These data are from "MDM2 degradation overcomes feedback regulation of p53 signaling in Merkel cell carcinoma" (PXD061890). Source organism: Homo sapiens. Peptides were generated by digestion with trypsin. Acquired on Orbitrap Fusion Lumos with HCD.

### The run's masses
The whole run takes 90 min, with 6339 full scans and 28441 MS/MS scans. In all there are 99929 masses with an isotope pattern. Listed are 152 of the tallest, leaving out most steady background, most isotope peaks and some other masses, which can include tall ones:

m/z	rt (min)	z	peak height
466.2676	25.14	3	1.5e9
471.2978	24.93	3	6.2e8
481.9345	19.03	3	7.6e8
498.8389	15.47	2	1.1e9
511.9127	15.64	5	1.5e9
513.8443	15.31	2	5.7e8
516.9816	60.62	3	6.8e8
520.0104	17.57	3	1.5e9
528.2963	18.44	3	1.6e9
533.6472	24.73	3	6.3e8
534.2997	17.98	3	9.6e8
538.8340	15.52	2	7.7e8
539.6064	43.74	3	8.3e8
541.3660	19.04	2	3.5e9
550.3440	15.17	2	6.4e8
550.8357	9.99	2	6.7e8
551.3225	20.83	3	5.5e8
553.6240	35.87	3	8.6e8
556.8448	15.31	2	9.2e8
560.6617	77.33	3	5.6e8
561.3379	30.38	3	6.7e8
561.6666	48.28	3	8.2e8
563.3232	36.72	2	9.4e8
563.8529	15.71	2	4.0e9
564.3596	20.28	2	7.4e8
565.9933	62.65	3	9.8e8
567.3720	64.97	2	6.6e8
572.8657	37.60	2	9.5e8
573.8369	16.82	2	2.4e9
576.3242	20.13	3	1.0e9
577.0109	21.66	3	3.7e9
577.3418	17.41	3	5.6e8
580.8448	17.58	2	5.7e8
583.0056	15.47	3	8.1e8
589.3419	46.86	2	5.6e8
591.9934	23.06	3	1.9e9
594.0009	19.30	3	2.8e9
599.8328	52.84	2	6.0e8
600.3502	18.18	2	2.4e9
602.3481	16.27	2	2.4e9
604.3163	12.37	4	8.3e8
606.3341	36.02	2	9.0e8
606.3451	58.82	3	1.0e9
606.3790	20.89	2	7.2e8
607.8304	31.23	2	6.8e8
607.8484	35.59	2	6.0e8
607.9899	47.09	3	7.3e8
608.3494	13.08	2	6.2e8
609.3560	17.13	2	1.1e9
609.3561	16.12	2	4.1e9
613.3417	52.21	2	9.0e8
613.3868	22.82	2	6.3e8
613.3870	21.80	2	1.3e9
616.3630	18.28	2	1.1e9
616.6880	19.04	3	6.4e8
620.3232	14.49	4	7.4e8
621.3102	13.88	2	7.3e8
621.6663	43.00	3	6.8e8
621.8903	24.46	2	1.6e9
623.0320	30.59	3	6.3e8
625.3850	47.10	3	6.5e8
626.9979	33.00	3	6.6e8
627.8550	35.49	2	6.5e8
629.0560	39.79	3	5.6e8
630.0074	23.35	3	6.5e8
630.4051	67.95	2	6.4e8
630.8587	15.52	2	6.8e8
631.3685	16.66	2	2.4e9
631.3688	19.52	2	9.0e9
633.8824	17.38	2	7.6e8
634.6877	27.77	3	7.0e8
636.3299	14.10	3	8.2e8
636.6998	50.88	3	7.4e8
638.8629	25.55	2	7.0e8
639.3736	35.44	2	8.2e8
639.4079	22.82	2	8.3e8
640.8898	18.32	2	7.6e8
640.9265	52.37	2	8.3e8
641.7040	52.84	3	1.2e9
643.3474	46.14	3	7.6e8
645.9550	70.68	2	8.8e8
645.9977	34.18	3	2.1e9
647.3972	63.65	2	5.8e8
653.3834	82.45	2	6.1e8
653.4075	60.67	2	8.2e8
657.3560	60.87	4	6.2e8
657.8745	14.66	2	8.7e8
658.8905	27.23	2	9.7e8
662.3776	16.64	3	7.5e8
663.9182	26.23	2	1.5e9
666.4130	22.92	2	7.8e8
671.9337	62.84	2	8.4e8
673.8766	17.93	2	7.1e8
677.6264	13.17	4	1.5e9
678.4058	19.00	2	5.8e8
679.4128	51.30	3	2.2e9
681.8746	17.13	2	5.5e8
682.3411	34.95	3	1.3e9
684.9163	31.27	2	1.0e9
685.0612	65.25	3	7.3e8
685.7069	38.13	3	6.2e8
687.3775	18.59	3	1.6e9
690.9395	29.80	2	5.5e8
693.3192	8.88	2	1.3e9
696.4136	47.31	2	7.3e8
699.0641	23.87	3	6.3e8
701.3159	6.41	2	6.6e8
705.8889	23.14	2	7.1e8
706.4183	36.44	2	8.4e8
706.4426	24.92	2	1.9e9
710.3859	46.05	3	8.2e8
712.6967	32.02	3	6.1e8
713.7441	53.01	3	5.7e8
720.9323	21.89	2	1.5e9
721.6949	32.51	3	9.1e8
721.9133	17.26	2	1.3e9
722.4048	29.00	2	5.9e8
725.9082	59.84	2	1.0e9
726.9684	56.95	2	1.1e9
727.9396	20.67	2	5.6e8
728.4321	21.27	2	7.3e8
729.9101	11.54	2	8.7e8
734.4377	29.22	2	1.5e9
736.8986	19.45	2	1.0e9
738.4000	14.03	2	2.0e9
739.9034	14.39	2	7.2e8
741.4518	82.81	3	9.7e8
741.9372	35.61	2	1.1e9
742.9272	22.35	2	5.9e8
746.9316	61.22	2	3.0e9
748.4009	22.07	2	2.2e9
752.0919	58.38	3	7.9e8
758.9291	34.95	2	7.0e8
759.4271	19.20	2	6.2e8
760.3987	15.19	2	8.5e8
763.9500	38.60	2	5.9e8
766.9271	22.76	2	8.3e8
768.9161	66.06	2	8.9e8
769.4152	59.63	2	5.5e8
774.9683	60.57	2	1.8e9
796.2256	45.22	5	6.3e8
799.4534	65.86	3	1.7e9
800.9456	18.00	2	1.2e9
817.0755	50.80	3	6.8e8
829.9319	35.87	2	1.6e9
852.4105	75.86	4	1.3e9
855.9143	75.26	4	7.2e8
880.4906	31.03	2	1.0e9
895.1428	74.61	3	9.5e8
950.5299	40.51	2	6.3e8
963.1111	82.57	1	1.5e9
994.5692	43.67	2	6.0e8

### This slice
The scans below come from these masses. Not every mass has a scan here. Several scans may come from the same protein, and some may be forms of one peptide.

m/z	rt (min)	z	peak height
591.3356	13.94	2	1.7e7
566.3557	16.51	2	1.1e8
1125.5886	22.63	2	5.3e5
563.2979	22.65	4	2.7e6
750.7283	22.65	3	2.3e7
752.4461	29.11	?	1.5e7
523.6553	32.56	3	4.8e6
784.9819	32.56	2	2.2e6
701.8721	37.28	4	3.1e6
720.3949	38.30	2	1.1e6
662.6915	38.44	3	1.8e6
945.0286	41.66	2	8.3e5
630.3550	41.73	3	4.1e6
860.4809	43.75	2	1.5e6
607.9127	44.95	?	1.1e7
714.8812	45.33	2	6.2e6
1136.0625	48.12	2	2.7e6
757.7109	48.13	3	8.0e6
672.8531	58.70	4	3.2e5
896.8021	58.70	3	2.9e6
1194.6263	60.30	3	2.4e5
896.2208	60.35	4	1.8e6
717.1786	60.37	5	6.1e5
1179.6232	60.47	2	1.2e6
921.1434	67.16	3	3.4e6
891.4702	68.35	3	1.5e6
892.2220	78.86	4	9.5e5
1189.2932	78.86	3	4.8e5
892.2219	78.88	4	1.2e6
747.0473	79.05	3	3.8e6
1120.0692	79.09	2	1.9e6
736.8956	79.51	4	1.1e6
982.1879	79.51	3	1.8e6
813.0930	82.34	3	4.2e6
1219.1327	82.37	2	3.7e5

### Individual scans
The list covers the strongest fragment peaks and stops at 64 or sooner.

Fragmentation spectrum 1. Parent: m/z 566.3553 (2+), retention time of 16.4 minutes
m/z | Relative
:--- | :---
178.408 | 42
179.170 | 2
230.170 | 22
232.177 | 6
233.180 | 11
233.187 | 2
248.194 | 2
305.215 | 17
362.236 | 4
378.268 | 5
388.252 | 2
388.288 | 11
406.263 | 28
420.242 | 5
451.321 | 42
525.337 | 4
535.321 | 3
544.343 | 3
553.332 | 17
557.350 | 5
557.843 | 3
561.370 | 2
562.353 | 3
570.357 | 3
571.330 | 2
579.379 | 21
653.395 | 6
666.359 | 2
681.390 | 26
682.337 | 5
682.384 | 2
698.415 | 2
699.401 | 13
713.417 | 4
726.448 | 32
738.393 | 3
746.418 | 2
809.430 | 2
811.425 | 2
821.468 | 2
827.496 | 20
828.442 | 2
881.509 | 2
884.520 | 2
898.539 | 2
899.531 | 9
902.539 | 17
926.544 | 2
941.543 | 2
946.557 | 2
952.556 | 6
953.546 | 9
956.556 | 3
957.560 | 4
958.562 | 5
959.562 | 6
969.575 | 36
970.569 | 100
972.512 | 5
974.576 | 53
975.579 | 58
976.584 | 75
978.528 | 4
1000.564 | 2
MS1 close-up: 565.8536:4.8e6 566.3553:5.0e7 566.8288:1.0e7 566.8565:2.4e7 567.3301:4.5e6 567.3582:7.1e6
Top candidate: unassigned

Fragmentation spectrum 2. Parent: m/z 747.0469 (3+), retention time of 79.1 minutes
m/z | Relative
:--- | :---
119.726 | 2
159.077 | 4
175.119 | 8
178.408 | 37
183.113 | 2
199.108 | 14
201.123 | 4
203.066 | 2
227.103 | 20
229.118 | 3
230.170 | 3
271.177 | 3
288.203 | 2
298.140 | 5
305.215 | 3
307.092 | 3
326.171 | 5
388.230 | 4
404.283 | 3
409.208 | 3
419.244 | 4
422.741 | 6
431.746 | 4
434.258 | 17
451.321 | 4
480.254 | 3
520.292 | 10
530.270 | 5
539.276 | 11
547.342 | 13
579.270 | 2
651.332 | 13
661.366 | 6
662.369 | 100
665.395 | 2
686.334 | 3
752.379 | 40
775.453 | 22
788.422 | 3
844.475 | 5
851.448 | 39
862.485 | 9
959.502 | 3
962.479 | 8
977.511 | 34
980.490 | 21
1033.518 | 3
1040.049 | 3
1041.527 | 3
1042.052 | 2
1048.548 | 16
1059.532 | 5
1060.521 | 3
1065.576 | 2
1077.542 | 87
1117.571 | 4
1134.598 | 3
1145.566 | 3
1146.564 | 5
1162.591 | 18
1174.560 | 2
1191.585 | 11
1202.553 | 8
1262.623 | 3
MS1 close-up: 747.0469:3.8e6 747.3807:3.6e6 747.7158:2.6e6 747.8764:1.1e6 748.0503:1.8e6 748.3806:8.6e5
Top candidate: [TMTpro]-ELDLSDANPEVTMTMLR
Est. probability: 0.99
Peak annotations: 175.12 y1+ | 183.11 internal LS-H2O | 199.11 internal PE-CO | 201.12 internal LS | 203.07 internal SD | 227.10 internal PE | 229.12 internal LD | 271.18 y2-NH3+ | 288.20 y2+ | 305.22 whole tag | 326.17 y5++ | 419.24 y3+ | 434.26 b1+ | 520.29 y4+ | 530.27 y9-H2O++ | 539.28 y9++ | 547.34 b2+ | 651.33 y5+ | 662.37 b3+ | 752.38 y6+ | 775.45 b4+ | 844.48 b5-H2O+ | 851.45 y7+ | 862.49 b5+ | 959.50 b6-H2O+ | 962.48 y8-H2O+ | 977.51 b6+ | 980.49 y8+ | 1048.55 b7+ | 1059.53 y9-H2O+ | 1060.52 y9-NH3+ | 1077.54 y9+ | 1134.60 a8+ | 1145.57 b8-NH3+ | 1162.59 b8+ | 1174.56 y10-NH3+ | 1191.59 y10+ | 1262.62 y11+

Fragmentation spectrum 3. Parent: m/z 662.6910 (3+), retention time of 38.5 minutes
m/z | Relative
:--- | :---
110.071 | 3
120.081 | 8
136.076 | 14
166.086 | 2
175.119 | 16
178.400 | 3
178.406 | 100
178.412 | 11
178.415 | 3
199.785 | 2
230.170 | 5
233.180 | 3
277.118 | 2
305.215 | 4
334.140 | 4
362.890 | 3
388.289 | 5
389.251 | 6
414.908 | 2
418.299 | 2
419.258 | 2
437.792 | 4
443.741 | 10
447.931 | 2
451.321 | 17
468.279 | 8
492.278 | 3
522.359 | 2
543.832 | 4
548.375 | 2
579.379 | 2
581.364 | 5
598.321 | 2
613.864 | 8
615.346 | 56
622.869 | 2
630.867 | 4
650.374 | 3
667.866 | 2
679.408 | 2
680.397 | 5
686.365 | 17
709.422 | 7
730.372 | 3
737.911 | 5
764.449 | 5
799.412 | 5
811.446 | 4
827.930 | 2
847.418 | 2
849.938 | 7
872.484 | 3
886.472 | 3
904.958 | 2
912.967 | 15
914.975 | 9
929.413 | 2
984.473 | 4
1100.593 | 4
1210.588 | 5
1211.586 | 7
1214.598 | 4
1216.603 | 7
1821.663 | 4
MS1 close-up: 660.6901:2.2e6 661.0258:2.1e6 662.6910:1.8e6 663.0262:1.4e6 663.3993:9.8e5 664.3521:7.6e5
Top candidate: [TMTpro]-YIQYIDRDPETIR
Est. probability: 0.99
Peak annotations: 136.08 imm Y | 175.12 y1+ | 305.22 whole tag | 389.25 y3+ | 443.74 y7++ | 468.28 b1+ | 581.36 b2+ | 598.32 y5-NH3+ | 615.35 y5+ | 686.37 b8++ | 709.42 b3+ | 730.37 y6+ | 799.41 b10++ | 849.94 b11++ | 872.48 b4+ | 886.47 y7+ | 984.47 y8-NH3+ | 1100.59 b6+

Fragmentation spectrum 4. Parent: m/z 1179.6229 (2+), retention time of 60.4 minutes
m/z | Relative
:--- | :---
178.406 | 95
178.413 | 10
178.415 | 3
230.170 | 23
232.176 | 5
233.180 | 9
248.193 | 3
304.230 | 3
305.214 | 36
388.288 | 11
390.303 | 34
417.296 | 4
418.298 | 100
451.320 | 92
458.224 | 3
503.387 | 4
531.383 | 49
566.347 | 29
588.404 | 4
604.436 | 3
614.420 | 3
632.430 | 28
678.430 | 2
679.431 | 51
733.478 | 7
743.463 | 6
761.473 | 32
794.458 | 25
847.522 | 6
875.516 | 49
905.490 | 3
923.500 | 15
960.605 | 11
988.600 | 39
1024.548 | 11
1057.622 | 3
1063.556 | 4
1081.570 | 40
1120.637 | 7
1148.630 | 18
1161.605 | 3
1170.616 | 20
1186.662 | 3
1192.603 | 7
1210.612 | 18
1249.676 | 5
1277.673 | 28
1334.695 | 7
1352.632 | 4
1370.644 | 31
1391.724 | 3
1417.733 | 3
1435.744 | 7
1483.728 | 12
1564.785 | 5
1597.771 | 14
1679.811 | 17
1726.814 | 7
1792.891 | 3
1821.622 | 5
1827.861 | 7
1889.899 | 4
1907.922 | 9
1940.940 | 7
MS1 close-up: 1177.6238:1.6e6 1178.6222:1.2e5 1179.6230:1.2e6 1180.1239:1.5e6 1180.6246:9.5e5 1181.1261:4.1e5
Top candidate: [TMTpro]-ILTENLC[Carbamidomethyl]EGTEDLDK[TMTpro]
Est. probability: 0.99
Peak annotations: 305.21 whole tag | 390.30 a1+ | 418.30 b1+ | 451.32 y1+ | 458.22 internal LTEN | 503.39 a2+ | 531.38 b2+ | 566.35 y2+ | 604.44 a3+ | 614.42 b3-H2O+ | 632.43 b3+ | 679.43 y3+ | 733.48 a4+ | 743.46 b4-H2O+ | 761.47 b4+ | 794.46 y4+ | 847.52 a5+ | 875.52 b5+ | 905.49 y5-H2O+ | 923.50 y5+ | 960.61 a6+ | 988.60 b6+ | 1024.55 y6+ | 1063.56 y7-H2O+ | 1081.57 y7+ | 1120.64 a7+ | 1148.63 b7+ | 1170.62 prec-H2O++ | 1192.60 y8-H2O+ | 1210.61 y8+ | 1249.68 a8+ | 1277.67 b8+ | 1334.70 b9+ | 1352.63 y9-H2O+ | 1370.64 y9+ | 1417.73 b10-H2O+ | 1435.74 b10+ | 1483.73 y10+ | 1564.79 b11+ | 1597.77 y11+ | 1679.81 b12+ | 1726.81 y12+ | 1792.89 b13+ | 1827.86 y13+ | 1889.90 b14-H2O+ | 1907.92 b14+ | 1940.94 y14+

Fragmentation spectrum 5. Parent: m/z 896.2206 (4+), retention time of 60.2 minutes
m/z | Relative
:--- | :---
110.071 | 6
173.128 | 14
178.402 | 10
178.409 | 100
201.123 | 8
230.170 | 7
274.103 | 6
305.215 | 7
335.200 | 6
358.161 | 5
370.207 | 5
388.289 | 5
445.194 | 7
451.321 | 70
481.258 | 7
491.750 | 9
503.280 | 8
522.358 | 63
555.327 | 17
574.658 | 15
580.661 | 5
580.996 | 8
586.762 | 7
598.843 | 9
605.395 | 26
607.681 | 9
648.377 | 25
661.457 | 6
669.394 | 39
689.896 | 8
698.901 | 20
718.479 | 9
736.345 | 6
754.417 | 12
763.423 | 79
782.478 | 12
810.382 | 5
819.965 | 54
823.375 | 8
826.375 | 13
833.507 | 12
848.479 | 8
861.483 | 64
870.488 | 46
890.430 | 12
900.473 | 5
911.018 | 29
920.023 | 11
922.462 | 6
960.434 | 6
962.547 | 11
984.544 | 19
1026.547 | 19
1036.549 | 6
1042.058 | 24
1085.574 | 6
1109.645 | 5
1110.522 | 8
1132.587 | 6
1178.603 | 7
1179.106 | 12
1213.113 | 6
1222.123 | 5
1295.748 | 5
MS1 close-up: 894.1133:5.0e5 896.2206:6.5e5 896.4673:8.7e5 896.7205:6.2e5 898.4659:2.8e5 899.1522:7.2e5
Top candidate: [TMTpro]-K[TMTpro]QEDSVTELTVEDSGESLEDLM[Oxidation]AK[TMTpro]
Est. probability: 0.99
Peak annotations: 173.13 internal VT-CO | 201.12 internal VT | 274.10 internal SGE | 305.22 whole tag | 335.20 y3++ | 358.16 internal LED | 445.19 internal TVED | 451.32 y1+ | 522.36 y2+ | 555.33 b4++ | 598.84 b5++ | 605.40 y3-CH4SO+ | 648.38 b6++ | 669.39 y3+ | 689.90 b7-H2O++ | 698.90 b7++ | 718.48 y4-CH4SO+ | 754.42 b8-H2O++ | 763.42 b8++ | 782.48 y4+ | 819.97 b9++ | 833.51 y5-CH4SO+ | 861.48 b10-H2O++ | 870.49 b10++ | 911.02 b11-H2O++ | 920.02 b11++ | 962.55 y6-CH4SO+ | 984.54 b12++ | 1026.55 y6+ | 1042.06 b13++ | 1085.57 b14++ | 1109.65 b4+ | 1178.60 b16++ | 1179.11 b16++ M+1 | 1213.11 b17-H2O++ | 1222.12 b17++ | 1295.75 b6+

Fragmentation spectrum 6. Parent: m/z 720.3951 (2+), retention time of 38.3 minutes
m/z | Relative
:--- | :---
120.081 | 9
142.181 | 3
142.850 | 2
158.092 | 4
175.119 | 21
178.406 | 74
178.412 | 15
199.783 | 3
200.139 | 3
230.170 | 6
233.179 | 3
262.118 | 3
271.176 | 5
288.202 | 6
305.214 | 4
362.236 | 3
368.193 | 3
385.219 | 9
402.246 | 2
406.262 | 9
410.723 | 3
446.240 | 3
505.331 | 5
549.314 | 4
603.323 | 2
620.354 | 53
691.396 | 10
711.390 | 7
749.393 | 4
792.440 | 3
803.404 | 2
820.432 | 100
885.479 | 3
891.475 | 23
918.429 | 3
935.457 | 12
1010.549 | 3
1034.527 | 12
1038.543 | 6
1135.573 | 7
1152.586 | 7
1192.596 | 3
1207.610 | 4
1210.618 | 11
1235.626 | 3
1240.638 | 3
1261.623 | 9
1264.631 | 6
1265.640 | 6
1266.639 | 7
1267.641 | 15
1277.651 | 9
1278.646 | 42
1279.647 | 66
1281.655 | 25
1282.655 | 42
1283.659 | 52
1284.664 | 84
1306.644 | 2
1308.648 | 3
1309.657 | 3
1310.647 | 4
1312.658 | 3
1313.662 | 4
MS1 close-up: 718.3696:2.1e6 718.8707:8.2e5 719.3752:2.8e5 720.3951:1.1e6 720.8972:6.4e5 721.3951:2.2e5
Top candidate: [TMTpro]-TVDAEAFNLR
Est. probability: 0.99
Peak annotations: 120.08 imm F | 158.09 y1-NH3+ | 175.12 y1+ | 271.18 y2-NH3+ | 288.20 y2+ | 305.21 whole tag | 385.22 y3-NH3+ | 402.25 y3+ | 406.26 b1+ | 410.72 y7++ | 446.24 internal AFNL | 505.33 b2+ | 549.31 y4+ | 603.32 y5-NH3+ | 620.35 b3+ | 691.40 b4+ | 711.39 prec-H2O++ | 749.39 y6+ | 792.44 a5+ | 803.40 y7-NH3+ | 820.43 b5+ | 891.48 b6+ | 918.43 y8-NH3+ | 935.46 y8+ | 1010.55 a7+ | 1034.53 y9+ | 1038.54 b7+ | 1152.59 b8+

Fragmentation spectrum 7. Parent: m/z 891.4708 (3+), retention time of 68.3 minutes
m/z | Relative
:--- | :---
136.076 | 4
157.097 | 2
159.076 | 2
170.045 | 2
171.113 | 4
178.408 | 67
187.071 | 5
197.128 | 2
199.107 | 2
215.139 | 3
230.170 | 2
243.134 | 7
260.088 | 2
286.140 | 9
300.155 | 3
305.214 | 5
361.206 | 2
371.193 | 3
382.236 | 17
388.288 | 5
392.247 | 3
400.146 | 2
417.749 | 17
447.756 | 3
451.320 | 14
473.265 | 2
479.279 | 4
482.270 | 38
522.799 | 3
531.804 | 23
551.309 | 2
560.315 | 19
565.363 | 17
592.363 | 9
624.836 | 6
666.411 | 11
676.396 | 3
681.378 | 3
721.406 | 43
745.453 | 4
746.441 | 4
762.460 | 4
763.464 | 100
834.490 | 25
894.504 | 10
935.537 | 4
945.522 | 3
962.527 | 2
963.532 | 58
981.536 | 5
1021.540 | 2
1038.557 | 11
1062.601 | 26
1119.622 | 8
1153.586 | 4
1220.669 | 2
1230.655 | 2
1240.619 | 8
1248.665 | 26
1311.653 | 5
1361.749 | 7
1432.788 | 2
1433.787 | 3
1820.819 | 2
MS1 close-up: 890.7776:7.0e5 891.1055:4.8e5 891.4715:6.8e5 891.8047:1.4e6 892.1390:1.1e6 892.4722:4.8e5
Top candidate: [TMTpro]-SSLELEVGEIASDGSMPTNK[TMTpro]
Est. probability: 0.99
Peak annotations: 157.10 internal VG | 159.08 internal AS | 171.11 internal PT-CO | 187.07 internal GE | 199.11 internal PT | 215.14 internal LE-CO | 243.13 internal LE | 260.09 internal SDG | 286.14 internal EVG | 300.16 internal GEI | 305.21 whole tag | 371.19 internal GEIA | 382.24 y4++ | 392.25 b1+ | 447.76 y5++ | 451.32 y1+ | 479.28 b2+ | 482.27 y6-H2O++ | 565.36 y2+ | 592.36 b3+ | 666.41 y3+ | 721.41 b4+ | 745.45 y4-H2O+ | 746.44 y4-NH3+ | 763.46 y4+ | 834.49 b5+ | 894.50 y5+ | 935.54 a6+ | 945.52 b6-H2O+ | 963.53 b6+ | 981.54 y6+ | 1021.54 y7-NH3+ | 1038.56 y7+ | 1062.60 b7+ | 1119.62 b8+ | 1153.59 y8+ | 1220.67 a9+ | 1230.66 b9-H2O+ | 1240.62 y9+ | 1248.67 b9+ | 1311.65 y10+ | 1361.75 b10+ | 1432.79 b11+ | 1433.79 b11+ M+1

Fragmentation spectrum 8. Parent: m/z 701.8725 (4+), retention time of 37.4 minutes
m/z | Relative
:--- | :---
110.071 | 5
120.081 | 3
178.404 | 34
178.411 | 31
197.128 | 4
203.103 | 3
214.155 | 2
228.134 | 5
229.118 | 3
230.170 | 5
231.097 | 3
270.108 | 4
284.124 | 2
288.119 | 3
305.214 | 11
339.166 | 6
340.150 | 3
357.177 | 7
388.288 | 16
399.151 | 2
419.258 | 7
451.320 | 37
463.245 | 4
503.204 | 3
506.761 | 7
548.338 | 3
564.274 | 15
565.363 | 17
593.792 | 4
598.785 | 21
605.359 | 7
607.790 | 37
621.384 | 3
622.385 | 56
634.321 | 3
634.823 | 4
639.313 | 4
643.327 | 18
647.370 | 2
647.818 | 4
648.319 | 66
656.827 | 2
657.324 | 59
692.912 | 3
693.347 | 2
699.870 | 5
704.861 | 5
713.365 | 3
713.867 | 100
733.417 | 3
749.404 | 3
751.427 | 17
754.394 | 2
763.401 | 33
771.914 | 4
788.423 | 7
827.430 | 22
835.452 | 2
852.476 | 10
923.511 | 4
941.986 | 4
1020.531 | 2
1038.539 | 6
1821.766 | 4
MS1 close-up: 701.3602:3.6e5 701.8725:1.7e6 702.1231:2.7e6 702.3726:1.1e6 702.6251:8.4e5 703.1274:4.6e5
Top candidate: [TMTpro]-NPNASHSDSVLVQIDATEGNK[TMTpro]
Est. probability: 0.99
Peak annotations: 110.07 imm H | 203.10 internal TE-CO | 228.13 internal VQ | 229.12 internal ID | 231.10 internal TE | 270.11 internal DAT-H2O | 288.12 internal DAT | 305.21 whole tag | 357.18 internal QID | 419.26 b1+ | 451.32 y1+ | 463.25 b6++ | 506.76 b7++ | 548.34 y2-NH3+ | 564.27 b8++ | 565.36 y2+ | 598.79 b9-H2O++ | 605.36 y3-NH3+ | 607.79 b9++ | 622.39 y3+ | 648.32 b10-H2O++ | 657.32 b10++ | 704.86 b11-H2O++ | 713.87 b11++ | 733.42 y4-H2O+ | 751.43 y4+ | 754.39 b12-H2O++ | 763.40 b12++ | 788.42 b5+ | 827.43 b13++ | 835.45 y5-NH3+ | 852.48 y5+ | 923.51 y6+ | 1020.53 y7-H2O+ | 1038.54 y7+

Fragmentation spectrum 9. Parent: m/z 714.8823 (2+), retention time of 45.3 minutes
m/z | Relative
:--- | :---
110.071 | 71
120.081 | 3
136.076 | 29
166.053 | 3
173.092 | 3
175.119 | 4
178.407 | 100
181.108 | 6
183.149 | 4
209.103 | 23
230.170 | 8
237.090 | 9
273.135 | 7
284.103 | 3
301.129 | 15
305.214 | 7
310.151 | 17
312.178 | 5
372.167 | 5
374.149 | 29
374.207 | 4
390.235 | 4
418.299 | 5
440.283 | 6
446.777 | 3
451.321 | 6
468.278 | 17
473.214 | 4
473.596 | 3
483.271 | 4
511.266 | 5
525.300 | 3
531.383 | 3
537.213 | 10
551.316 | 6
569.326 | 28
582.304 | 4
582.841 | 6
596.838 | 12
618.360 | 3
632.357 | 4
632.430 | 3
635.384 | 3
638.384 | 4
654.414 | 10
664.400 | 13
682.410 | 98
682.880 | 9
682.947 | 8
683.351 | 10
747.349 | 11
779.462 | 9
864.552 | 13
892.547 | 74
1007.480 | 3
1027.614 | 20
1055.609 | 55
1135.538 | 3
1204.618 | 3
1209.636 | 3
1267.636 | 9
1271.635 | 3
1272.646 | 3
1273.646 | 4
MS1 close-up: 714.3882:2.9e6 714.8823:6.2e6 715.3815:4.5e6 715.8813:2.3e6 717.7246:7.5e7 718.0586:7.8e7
Top candidate: [TMTpro]-YTLPLYHAM[Oxidation]
Est. probability: 0.99
Peak annotations: 110.07 imm H | 136.08 imm Y | 166.05 y1+ | 173.09 y2-CH4SO+ | 181.11 internal HA-CO | 209.10 internal HA | 237.09 y2+ | 273.14 internal YH-CO | 301.13 internal YH | 305.21 whole tag | 310.15 y3-CH4SO+ | 372.17 internal YHA | 374.15 y3+ | 374.21 internal PLY | 440.28 a1+ | 468.28 b1+ | 473.21 y4-CH4SO+ | 511.27 internal PLYH | 537.21 y4+ | 551.32 b2-H2O+ | 569.33 b2+ | 582.30 internal PLYHA | 596.84 b7++ | 632.36 b8++ | 654.41 a3+ | 664.40 b3-H2O+ | 682.41 b3+ | 682.88 prec-CH4SO++ | 683.35 y6-CH4SO+ | 747.35 y6+ | 779.46 b4+ | 864.55 a5+ | 892.55 b5+ | 1027.61 a6+ | 1055.61 b6+

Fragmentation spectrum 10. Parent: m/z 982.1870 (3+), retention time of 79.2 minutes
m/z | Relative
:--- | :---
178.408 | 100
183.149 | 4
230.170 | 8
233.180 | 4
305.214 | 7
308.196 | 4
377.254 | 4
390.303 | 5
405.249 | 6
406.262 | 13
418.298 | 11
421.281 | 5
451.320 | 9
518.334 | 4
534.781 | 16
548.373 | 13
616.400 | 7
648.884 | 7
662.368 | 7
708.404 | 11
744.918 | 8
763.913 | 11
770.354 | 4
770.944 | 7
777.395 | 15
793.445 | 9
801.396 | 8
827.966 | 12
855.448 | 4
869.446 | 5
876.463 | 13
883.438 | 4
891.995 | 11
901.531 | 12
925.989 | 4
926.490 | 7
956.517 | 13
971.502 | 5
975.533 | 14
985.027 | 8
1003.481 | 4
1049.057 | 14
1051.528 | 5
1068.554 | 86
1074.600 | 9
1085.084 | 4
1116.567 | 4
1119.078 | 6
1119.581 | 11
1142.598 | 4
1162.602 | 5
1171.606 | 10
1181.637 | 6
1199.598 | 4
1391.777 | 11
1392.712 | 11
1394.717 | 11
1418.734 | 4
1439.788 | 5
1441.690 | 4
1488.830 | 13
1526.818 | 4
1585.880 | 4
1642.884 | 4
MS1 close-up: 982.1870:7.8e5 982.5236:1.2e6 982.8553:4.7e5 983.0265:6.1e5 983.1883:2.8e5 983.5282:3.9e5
Top candidate: [TMTpro]-IEDDVVVTQDSPLILSADC[Carbamidomethyl]PK[TMTpro] and a sodium ion in place of a proton (+21.982 Da), position not fixed by the fragments
Est. probability: 0.90
Peak annotations: 305.21 whole tag | 390.30 a1+ | 418.30 b1+ | 451.32 y1+ | 548.37 y2+ | 662.37 b3+ | 708.40 y3+ | 763.91 y11++ | 777.40 b4+ | 876.46 b5+ | 975.53 b6+ | 1003.48 y6+ | 1074.60 b7+ | 1116.57 y7+ | 1418.73 b10+ | 1439.79 y10+ | 1526.82 y11+

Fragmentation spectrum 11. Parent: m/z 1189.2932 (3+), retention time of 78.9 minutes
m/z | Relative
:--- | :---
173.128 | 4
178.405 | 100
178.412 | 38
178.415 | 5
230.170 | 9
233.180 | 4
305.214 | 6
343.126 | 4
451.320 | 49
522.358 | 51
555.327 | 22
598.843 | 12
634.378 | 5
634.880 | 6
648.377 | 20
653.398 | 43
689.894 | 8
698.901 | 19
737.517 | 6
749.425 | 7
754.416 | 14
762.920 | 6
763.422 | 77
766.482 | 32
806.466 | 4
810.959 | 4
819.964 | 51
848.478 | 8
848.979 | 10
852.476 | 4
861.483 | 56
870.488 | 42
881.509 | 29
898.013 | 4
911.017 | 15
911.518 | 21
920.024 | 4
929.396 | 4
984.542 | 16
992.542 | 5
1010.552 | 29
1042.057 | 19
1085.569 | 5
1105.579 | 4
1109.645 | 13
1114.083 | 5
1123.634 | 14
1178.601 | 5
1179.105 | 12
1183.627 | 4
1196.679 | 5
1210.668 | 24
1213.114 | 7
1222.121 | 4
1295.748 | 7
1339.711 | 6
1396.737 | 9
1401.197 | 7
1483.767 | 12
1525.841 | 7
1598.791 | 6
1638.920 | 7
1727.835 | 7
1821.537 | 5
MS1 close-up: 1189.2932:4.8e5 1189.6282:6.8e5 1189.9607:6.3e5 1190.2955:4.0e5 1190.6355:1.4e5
Relative to scan 5, this peptide measures about 16.00 Da lighter. The peaks in common include that scan's b11++, b12++, b13++, b14++, b16++, b17++, y1+ and y2+. Moved by the same mass: scan 5's y3+ to 653.40, y4+ to 766.48, y6+ to 1010.55.
Top candidate: [TMTpro]-K[TMTpro]QEDSVTELTVEDSGESLEDLMAK[TMTpro]
Est. probability: 0.99
Peak annotations: 305.21 whole tag | 451.32 y1+ | 522.36 y2+ | 555.33 b4++ | 598.84 b5++ | 648.38 b6++ | 653.40 y3+ | 689.89 b7-H2O++ | 698.90 b7++ | 737.52 b1+ | 754.42 b8-H2O++ | 763.42 b8++ | 766.48 y4+ | 810.96 b9-H2O++ | 819.96 b9++ | 861.48 b10-H2O++ | 870.49 b10++ | 881.51 y5+ | 911.02 b11-H2O++ | 911.52 b11-H2O++ M+1 | 920.02 b11++ | 984.54 b12++ | 992.54 y6-H2O+ | 1010.55 y6+ | 1042.06 b13++ | 1085.57 b14++ | 1105.58 b15-NH3++ | 1109.65 b4+ | 1114.08 b15++ | 1123.63 y7+ | 1178.60 b16++ | 1179.11 b16++ M+1 | 1183.63 prec-NH3+++ | 1196.68 b5+ | 1210.67 y8+ | 1213.11 b17-H2O++ | 1222.12 b17++ | 1295.75 b6+ | 1339.71 y9+ | 1396.74 y10+ | 1483.77 y11+ | 1525.84 b8+ | 1598.79 y12+ | 1638.92 b9+ | 1727.84 y13+

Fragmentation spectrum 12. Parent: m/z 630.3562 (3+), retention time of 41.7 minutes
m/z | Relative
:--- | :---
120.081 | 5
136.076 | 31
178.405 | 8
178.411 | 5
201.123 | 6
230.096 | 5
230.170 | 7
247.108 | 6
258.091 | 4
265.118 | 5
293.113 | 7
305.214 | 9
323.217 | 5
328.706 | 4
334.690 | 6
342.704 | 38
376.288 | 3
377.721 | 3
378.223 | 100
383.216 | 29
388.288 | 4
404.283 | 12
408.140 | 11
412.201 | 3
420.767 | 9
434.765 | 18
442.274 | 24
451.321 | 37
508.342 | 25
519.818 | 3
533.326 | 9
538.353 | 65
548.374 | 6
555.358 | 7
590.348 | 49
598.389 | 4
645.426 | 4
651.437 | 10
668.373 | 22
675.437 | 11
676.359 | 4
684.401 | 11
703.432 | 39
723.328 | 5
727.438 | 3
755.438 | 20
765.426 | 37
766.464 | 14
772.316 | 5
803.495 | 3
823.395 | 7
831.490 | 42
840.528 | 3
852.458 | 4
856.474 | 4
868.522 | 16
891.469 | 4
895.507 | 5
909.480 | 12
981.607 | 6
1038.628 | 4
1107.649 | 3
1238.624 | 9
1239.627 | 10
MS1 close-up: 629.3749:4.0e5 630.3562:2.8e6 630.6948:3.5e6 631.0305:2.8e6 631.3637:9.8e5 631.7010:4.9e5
Top candidate: [TMTpro]-VEGIQYEDISK[TMTpro]
Est. probability: 0.99
Peak annotations: 136.08 imm Y | 305.21 whole tag | 376.29 a1+ | 404.28 b1+ | 408.14 internal YED | 451.32 y1+ | 533.33 b2+ | 538.35 y2+ | 590.35 b3+ | 651.44 y3+ | 675.44 a4+ | 703.43 b4+ | 766.46 y4+ | 803.50 a5+ | 831.49 b5+ | 895.51 y5+ | 1238.62 b8+ | 1239.63 b8+ M+1

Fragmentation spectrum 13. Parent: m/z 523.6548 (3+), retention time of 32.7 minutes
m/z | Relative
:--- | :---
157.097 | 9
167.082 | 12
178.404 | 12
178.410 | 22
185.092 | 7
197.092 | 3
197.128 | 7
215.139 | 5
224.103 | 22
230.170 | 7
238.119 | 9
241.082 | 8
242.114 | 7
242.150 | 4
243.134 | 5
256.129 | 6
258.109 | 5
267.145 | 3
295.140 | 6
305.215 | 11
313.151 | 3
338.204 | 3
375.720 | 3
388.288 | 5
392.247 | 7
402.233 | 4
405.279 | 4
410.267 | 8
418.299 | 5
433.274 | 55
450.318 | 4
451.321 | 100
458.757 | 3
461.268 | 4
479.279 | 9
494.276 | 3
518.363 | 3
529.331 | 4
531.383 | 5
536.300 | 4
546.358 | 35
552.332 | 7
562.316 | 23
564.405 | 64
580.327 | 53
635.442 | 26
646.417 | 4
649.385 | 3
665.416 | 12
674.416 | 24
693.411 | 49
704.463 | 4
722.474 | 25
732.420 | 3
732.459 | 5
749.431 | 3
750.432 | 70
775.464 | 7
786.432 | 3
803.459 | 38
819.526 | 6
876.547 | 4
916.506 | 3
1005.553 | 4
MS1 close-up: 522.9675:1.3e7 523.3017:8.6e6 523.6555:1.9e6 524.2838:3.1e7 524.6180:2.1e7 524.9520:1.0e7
Top candidate: [TMTpro]-SSTLGPSALK[TMTpro]
Est. probability: 0.99
Peak annotations: 157.10 internal PS-CO | 167.08 internal PS-H2O | 185.09 internal PS | 197.13 internal TL-H2O | 215.14 internal TL | 224.10 internal GPS-H2O | 238.12 internal PSA-H2O | 242.11 internal GPS | 256.13 internal PSA | 305.22 whole tag | 313.15 internal GPSA | 392.25 b1+ | 410.27 y5++ | 451.32 y1+ | 461.27 b2-H2O+ | 479.28 b2+ | 552.33 a3+ | 562.32 b3-H2O+ | 564.41 y2+ | 580.33 b3+ | 635.44 y3+ | 665.42 a4+ | 693.41 b4+ | 704.46 y4-H2O+ | 722.47 y4+ | 732.42 b5-H2O+ | 750.43 b5+ | 819.53 y5+ | 876.55 y6+ | 916.51 b7-H2O+ | 1005.55 b8+

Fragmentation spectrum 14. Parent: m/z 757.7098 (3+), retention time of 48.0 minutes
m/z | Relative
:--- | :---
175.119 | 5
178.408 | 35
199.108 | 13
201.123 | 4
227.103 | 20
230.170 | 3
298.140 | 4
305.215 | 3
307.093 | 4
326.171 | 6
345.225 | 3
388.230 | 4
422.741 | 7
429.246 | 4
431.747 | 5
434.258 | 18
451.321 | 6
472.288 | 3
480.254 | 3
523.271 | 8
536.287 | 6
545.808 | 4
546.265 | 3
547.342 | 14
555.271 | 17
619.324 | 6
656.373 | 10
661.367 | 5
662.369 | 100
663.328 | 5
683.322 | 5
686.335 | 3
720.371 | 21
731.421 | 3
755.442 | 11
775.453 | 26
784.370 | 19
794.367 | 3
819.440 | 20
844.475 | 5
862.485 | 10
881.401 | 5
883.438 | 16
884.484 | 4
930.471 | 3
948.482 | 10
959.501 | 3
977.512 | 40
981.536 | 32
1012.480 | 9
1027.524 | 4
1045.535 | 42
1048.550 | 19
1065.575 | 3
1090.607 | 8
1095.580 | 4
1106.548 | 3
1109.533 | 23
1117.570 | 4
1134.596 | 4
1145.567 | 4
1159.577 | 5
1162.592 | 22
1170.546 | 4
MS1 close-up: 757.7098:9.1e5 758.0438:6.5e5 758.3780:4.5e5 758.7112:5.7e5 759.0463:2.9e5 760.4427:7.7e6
Compared with scan 2, the neutral mass is about 31.99 Da heavier. The peaks in common include scan 2's b2+, b3+, b4+, b5+, b6+, b7+, b8+ and y1+. Moved by the same mass: that scan's y5+ to 683.32, y6+ to 784.37, y7+ to 883.44, y8+ to 1012.48, y9+ to 1109.53.
Top candidate: [TMTpro]-ELDLSDANPEVTM[Oxidation]TM[Oxidation]LR
Est. probability: 0.99
Peak annotations: 175.12 y1+ | 199.11 internal PE-CO | 201.12 internal LS | 227.10 internal PE | 305.22 whole tag | 326.17 internal PEV | 434.26 b1+ | 472.29 y4-CH4SO+ | 523.27 y9-CH4SO++ | 536.29 y4+ | 546.27 y9-H2O++ | 547.34 b2+ | 555.27 y9++ | 619.32 y5-CH4SO+ | 662.37 b3+ | 683.32 y5+ | 720.37 y6-CH4SO+ | 775.45 b4+ | 784.37 y6+ | 819.44 y7-CH4SO+ | 844.48 b5-H2O+ | 862.49 b5+ | 883.44 y7+ | 948.48 y8-CH4SO+ | 959.50 b6-H2O+ | 977.51 b6+ | 1012.48 y8+ | 1045.54 y9-CH4SO+ | 1048.55 b7+ | 1109.53 y9+ | 1134.60 a8+ | 1145.57 b8-NH3+ | 1159.58 y10-CH4SO+ | 1162.59 b8+

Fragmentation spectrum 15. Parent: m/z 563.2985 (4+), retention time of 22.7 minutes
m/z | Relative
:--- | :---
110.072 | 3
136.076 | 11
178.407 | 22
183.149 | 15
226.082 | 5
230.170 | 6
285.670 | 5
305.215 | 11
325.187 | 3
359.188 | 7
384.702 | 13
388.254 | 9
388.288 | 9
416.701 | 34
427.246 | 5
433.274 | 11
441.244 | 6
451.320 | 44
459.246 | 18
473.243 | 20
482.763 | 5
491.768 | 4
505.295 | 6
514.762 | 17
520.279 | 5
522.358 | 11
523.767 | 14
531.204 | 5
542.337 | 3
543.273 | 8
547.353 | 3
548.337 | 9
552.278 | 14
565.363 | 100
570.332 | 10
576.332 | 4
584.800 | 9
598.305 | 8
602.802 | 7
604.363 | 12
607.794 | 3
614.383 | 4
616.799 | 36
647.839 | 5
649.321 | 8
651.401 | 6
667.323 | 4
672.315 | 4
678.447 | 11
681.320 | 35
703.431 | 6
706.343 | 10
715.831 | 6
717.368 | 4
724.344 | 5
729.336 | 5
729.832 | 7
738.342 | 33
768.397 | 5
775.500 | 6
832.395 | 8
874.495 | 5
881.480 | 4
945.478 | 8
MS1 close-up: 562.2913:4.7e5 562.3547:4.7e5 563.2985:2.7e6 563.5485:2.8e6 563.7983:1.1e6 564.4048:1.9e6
Top candidate: [TMTpro]-QHM[Oxidation]DITGEENPLNK[TMTpro]
Est. probability: 0.99
Peak annotations: 110.07 imm H | 285.67 b2++ | 305.22 whole tag | 325.19 internal NPL | 359.19 b3++ | 388.25 y4++ | 416.70 b4++ | 433.27 b1+ | 451.32 y1+ | 473.24 b5++ | 514.76 b6-H2O++ | 523.77 b6++ | 542.34 a2+ | 543.27 b7-H2O++ | 547.35 y2-H2O+ | 548.34 y2-NH3+ | 552.28 b7++ | 565.36 y2+ | 570.33 b2+ | 607.79 b8-H2O++ | 616.80 b8++ | 672.32 b9-H2O++ | 678.45 y3+ | 681.32 b9++ | 717.37 b3+ | 729.34 b10-H2O++ | 729.83 b10-NH3++ | 738.34 b10++ | 768.40 b4-CH4SO+ | 775.50 y4+ | 832.40 b4+ | 881.48 b5-CH4SO+ | 945.48 b5+

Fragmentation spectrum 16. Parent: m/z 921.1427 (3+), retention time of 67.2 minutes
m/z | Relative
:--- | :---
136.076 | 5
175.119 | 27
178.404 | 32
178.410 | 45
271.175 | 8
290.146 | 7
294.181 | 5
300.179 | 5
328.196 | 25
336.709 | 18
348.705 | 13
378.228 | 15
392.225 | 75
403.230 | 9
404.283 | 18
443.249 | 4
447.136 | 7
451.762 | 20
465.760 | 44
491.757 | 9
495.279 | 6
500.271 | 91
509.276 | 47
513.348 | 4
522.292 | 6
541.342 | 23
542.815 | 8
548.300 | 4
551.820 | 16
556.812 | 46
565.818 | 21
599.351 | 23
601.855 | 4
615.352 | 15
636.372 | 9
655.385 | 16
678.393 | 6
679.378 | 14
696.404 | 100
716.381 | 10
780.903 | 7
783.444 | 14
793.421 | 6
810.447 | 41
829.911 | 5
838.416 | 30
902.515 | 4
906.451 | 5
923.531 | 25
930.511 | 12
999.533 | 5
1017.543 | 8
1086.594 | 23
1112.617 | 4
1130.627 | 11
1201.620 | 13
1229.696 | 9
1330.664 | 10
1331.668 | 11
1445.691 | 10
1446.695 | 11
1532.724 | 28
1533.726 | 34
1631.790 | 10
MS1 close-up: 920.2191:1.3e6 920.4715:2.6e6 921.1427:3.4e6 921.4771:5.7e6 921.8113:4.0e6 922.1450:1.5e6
Top candidate: [TMTpro]-VHNQFSLVSDEDYLNPPVIDR
Est. probability: 0.99
Peak annotations: 136.08 imm Y | 175.12 y1+ | 271.18 b2++ | 290.15 y2+ | 294.18 internal PPV | 300.18 y5++ | 328.20 b3++ | 348.71 y6++ | 392.23 b4++ | 403.23 y3+ | 404.28 b1+ | 447.14 internal SDED | 465.76 b5++ | 500.27 b6-H2O++ | 509.28 b6++ | 513.35 a2+ | 522.29 internal PPVID | 541.34 b2+ | 556.81 b7-H2O++ | 565.82 b7++ | 599.35 y5+ | 615.35 b8++ | 655.39 b3+ | 678.39 y6-H2O+ | 679.38 y6-NH3+ | 696.40 y6+ | 716.38 b10++ | 780.90 b11++ | 783.44 b4+ | 793.42 y7-NH3+ | 810.45 y7+ | 829.91 b12-NH3++ | 838.42 b12++ | 902.52 a5+ | 923.53 y8+ | 930.51 b5+ | 999.53 b6-H2O+ | 1017.54 b6+ | 1086.59 y9+ | 1112.62 b7-H2O+ | 1130.63 b7+ | 1201.62 y10+ | 1229.70 b8+ | 1330.66 y11+ | 1331.67 y11+ M+1 | 1445.69 y12+ | 1446.70 y12+ M+1 | 1532.72 y13+ | 1533.73 y13+ M+1 | 1631.79 y14+

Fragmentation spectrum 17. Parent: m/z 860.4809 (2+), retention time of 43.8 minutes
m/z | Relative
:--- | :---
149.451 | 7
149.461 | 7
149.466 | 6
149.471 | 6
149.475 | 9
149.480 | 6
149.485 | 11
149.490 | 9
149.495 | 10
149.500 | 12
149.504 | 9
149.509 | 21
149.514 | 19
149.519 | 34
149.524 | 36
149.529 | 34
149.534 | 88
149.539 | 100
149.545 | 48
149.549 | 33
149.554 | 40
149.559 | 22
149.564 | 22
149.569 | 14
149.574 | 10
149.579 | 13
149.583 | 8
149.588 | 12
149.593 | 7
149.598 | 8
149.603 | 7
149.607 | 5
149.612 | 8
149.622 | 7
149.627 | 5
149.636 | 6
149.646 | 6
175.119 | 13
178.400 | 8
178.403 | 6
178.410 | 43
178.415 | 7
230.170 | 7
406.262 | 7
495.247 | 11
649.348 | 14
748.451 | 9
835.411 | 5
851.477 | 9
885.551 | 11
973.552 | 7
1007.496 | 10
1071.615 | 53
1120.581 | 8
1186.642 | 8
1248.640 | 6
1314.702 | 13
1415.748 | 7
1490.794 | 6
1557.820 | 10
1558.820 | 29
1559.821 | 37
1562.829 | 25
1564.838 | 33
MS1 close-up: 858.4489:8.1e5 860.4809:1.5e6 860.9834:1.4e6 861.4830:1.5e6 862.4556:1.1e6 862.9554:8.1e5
Top candidate: [TMTpro]-TQDGETALQLAIR
Est. probability: 0.90
Peak annotations: 175.12 y1+ | 406.26 b1+ | 649.35 b3+ | 835.41 b5+ | 851.48 prec-H2O++ | 885.55 y8+ | 1007.50 b7+ | 1071.62 y10+ | 1120.58 b8+ | 1186.64 y11+ | 1248.64 b9+ | 1314.70 y12+

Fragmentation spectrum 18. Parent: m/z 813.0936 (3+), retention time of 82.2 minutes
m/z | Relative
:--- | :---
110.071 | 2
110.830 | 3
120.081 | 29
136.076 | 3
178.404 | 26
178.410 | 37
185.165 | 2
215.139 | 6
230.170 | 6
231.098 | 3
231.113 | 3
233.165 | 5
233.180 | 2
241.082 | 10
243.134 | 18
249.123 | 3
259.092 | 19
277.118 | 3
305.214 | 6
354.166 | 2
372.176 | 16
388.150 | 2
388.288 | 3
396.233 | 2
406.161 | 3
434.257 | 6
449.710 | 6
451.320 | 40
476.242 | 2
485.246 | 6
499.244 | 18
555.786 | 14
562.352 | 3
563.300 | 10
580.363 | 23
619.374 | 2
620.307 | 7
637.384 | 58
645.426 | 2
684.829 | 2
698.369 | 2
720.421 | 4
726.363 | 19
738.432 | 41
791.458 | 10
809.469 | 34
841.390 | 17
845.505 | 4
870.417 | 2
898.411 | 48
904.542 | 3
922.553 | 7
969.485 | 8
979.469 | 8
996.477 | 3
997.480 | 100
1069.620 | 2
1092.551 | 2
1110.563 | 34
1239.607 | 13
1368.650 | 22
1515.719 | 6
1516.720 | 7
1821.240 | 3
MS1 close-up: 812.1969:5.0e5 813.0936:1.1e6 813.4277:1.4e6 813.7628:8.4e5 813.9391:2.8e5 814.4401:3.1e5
Top candidate: [TMTpro]-EEYN[Deamidated]GVIEEFLATGEK[TMTpro]
Est. probability: 0.99
Peak annotations: 120.08 imm F | 136.08 imm Y | 215.14 internal IE-CO | 231.10 internal EE-CO | 241.08 internal EE-H2O | 243.13 internal IE | 249.12 internal EF-CO | 259.09 internal EE | 277.12 internal EF | 305.21 whole tag | 354.17 internal IEE-H2O | 372.18 internal IEE | 388.15 internal EEF-H2O | 396.23 y5-H2O++ | 406.16 internal EEF | 434.26 b1+ | 451.32 y1+ | 562.35 y2-H2O+ | 563.30 b2+ | 580.36 y2+ | 619.37 y3-H2O+ | 637.38 y3+ | 698.37 a3+ | 720.42 y4-H2O+ | 726.36 b3+ | 738.43 y4+ | 791.46 y5-H2O+ | 809.47 y5+ | 841.39 b4+ | 870.42 a5+ | 898.41 b5+ | 904.54 y6-H2O+ | 922.55 y6+ | 969.49 a6+ | 979.47 b6-H2O+ | 997.48 b6+ | 1069.62 y7+ | 1092.55 b7-H2O+ | 1110.56 b7+ | 1239.61 b8+ | 1368.65 b9+ | 1515.72 b10+ | 1516.72 b10+ M+1

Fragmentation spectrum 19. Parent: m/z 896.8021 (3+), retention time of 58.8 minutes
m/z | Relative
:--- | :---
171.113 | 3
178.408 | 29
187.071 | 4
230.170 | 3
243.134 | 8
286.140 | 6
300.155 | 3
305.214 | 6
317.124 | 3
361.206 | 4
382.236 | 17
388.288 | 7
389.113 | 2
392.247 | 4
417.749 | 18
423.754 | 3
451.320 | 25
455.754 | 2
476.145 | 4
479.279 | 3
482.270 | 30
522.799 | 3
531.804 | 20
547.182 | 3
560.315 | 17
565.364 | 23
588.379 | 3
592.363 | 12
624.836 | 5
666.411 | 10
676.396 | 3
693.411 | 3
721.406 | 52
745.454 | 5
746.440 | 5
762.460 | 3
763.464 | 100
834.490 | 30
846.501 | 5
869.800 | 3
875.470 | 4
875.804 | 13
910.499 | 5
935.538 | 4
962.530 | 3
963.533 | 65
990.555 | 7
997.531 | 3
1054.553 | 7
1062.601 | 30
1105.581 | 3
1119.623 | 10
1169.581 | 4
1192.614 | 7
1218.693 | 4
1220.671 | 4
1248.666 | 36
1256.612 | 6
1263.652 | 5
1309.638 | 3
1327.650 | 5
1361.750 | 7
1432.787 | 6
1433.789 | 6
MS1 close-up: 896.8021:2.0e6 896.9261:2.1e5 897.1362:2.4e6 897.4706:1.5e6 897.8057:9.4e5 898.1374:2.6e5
Compared with scan 7, this peptide measures about 15.99 Da heavier. Shared peaks include that scan's b9+, b10+, b11+, y1+, y2+, y3+, y4+ and y4++. Shifted by that mass, divided by the ion's charge: that scan's y5+ to 910.50, y5++ to 455.75, y6+ to 997.53, y7+ to 1054.55, y8+ to 1169.58.
Top candidate: [TMTpro]-SSLELEVGEIASDGSM[Oxidation]PTNK[TMTpro]
Est. probability: 0.99
Peak annotations: 187.07 internal GE | 243.13 internal LE | 286.14 internal EVG | 300.16 internal GEI | 305.21 whole tag | 382.24 y4++ | 392.25 b1+ | 423.75 y5-CH4SO++ | 451.32 y1+ | 455.75 y5++ | 479.28 b2+ | 565.36 y2+ | 592.36 b3+ | 666.41 y3+ | 693.41 a4+ | 721.41 b4+ | 745.45 y4-H2O+ | 746.44 y4-NH3+ | 763.46 y4+ | 834.49 b5+ | 846.50 y5-CH4SO+ | 875.47 prec-CH4SO+++ | 910.50 y5+ | 935.54 a6+ | 963.53 b6+ | 990.56 y7-CH4SO+ | 997.53 y6+ | 1054.55 y7+ | 1062.60 b7+ | 1105.58 y8-CH4SO+ | 1119.62 b8+ | 1169.58 y8+ | 1192.61 y9-CH4SO+ | 1220.67 a9+ | 1248.67 b9+ | 1256.61 y9+ | 1263.65 y10-CH4SO+ | 1309.64 y10-H2O+ | 1327.65 y10+ | 1361.75 b10+ | 1432.79 b11+ | 1433.79 b11+ M+1

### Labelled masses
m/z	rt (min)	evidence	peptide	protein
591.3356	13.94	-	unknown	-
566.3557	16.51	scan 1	unknown	-
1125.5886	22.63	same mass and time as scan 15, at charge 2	[TMTpro]-QHM[Oxidation]DITGEENPLNK[TMTpro]	RNPEP
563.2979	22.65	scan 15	[TMTpro]-QHM[Oxidation]DITGEENPLNK[TMTpro]	RNPEP
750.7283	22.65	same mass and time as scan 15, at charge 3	[TMTpro]-QHM[Oxidation]DITGEENPLNK[TMTpro]	RNPEP
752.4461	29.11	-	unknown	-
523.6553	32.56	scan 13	[TMTpro]-SSTLGPSALK[TMTpro]	KIN
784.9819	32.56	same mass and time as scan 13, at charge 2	[TMTpro]-SSTLGPSALK[TMTpro]	KIN
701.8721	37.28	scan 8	[TMTpro]-NPNASHSDSVLVQIDATEGNK[TMTpro]	VPS13C
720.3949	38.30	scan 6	[TMTpro]-TVDAEAFNLR	ANKFY1
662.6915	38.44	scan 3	[TMTpro]-YIQYIDRDPETIR	KIN
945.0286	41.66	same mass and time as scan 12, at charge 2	[TMTpro]-VEGIQYEDISK[TMTpro]	KIN
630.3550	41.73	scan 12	[TMTpro]-VEGIQYEDISK[TMTpro]	KIN
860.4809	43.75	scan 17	[TMTpro]-TQDGETALQLAIR	ANKFY1
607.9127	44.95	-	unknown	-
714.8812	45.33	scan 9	[TMTpro]-YTLPLYHAM[Oxidation]	RNPEP
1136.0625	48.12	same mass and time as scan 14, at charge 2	[TMTpro]-ELDLSDANPEVTM[Oxidation]TM[Oxidation]LR	ANKFY1
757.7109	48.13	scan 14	[TMTpro]-ELDLSDANPEVTM[Oxidation]TM[Oxidation]LR	ANKFY1
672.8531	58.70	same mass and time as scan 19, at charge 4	[TMTpro]-SSLELEVGEIASDGSM[Oxidation]PTNK[TMTpro]	VPS13C
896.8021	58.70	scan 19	[TMTpro]-SSLELEVGEIASDGSM[Oxidation]PTNK[TMTpro]	VPS13C
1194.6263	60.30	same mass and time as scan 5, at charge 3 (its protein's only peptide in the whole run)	[TMTpro]-K[TMTpro]QEDSVTELTVEDSGESLEDLM[Oxidation]AK[TMTpro]	UBA5 (rests on one peptide)
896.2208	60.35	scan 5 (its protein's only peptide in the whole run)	[TMTpro]-K[TMTpro]QEDSVTELTVEDSGESLEDLM[Oxidation]AK[TMTpro]	UBA5 (rests on one peptide)
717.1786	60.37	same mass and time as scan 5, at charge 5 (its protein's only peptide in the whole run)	[TMTpro]-K[TMTpro]QEDSVTELTVEDSGESLEDLM[Oxidation]AK[TMTpro]	UBA5 (rests on one peptide)
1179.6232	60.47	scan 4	[TMTpro]-ILTENLC[Carbamidomethyl]EGTEDLDK[TMTpro]	VPS13C
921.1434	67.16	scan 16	[TMTpro]-VHNQFSLVSDEDYLNPPVIDR	VPS13C
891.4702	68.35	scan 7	[TMTpro]-SSLELEVGEIASDGSMPTNK[TMTpro]	VPS13C
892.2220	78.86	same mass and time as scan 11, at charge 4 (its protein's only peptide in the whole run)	[TMTpro]-K[TMTpro]QEDSVTELTVEDSGESLEDLMAK[TMTpro]	UBA5 (rests on one peptide)
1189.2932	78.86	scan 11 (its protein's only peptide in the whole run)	[TMTpro]-K[TMTpro]QEDSVTELTVEDSGESLEDLMAK[TMTpro]	UBA5 (rests on one peptide)
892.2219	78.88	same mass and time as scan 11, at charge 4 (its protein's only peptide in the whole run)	[TMTpro]-K[TMTpro]QEDSVTELTVEDSGESLEDLMAK[TMTpro]	UBA5 (rests on one peptide)
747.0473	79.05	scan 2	[TMTpro]-ELDLSDANPEVTMTMLR	ANKFY1
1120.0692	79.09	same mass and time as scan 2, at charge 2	[TMTpro]-ELDLSDANPEVTMTMLR	ANKFY1
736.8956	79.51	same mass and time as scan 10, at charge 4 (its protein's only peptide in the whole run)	[TMTpro]-IEDDVVVTQDSPLILSADC[Carbamidomethyl]PK[TMTpro] with a sodium ion in place of a proton (+21.982 Da); the site is not settled	XPNPEP3 (rests on one peptide)
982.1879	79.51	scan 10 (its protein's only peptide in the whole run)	[TMTpro]-IEDDVVVTQDSPLILSADC[Carbamidomethyl]PK[TMTpro] and a sodium ion in place of a proton (+21.982 Da), position not fixed by the fragments	XPNPEP3 (rests on one peptide)
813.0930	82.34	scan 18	[TMTpro]-EEYN[Deamidated]GVIEEFLATGEK[TMTpro]	RNPEP
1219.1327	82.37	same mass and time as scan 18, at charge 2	[TMTpro]-EEYN[Deamidated]GVIEEFLATGEK[TMTpro]	RNPEP

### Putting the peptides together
- Scans 2, 6, 14 and 17: 3 peptides of Rabankyrin-5 (ANKFY1, Q9P2R3). These scans cover residues 103-119, 652-664 and 996-1005 of its 1169 residues.
- Scans 3, 12 and 13: 3 peptides of DNA/RNA-binding protein KIN17 (KIN, O60870). These scans cover residues 138-150, 222-231 and 381-391 of its 393 residues.
- Scans 4, 7, 8, 16 and 19: 4 peptides of Intermembrane lipid transfer protein VPS13C (VPS13C, Q709C8). These scans cover residues 1271-1291, 1366-1380, 2517-2537 and 2878-2897 of its 3753 residues.
- Scans 9, 15 and 18: 3 peptides of Aminopeptidase B (RNPEP, Q9H4A4). These scans cover residues 261-276, 381-394 and 603-611 of its 650 residues.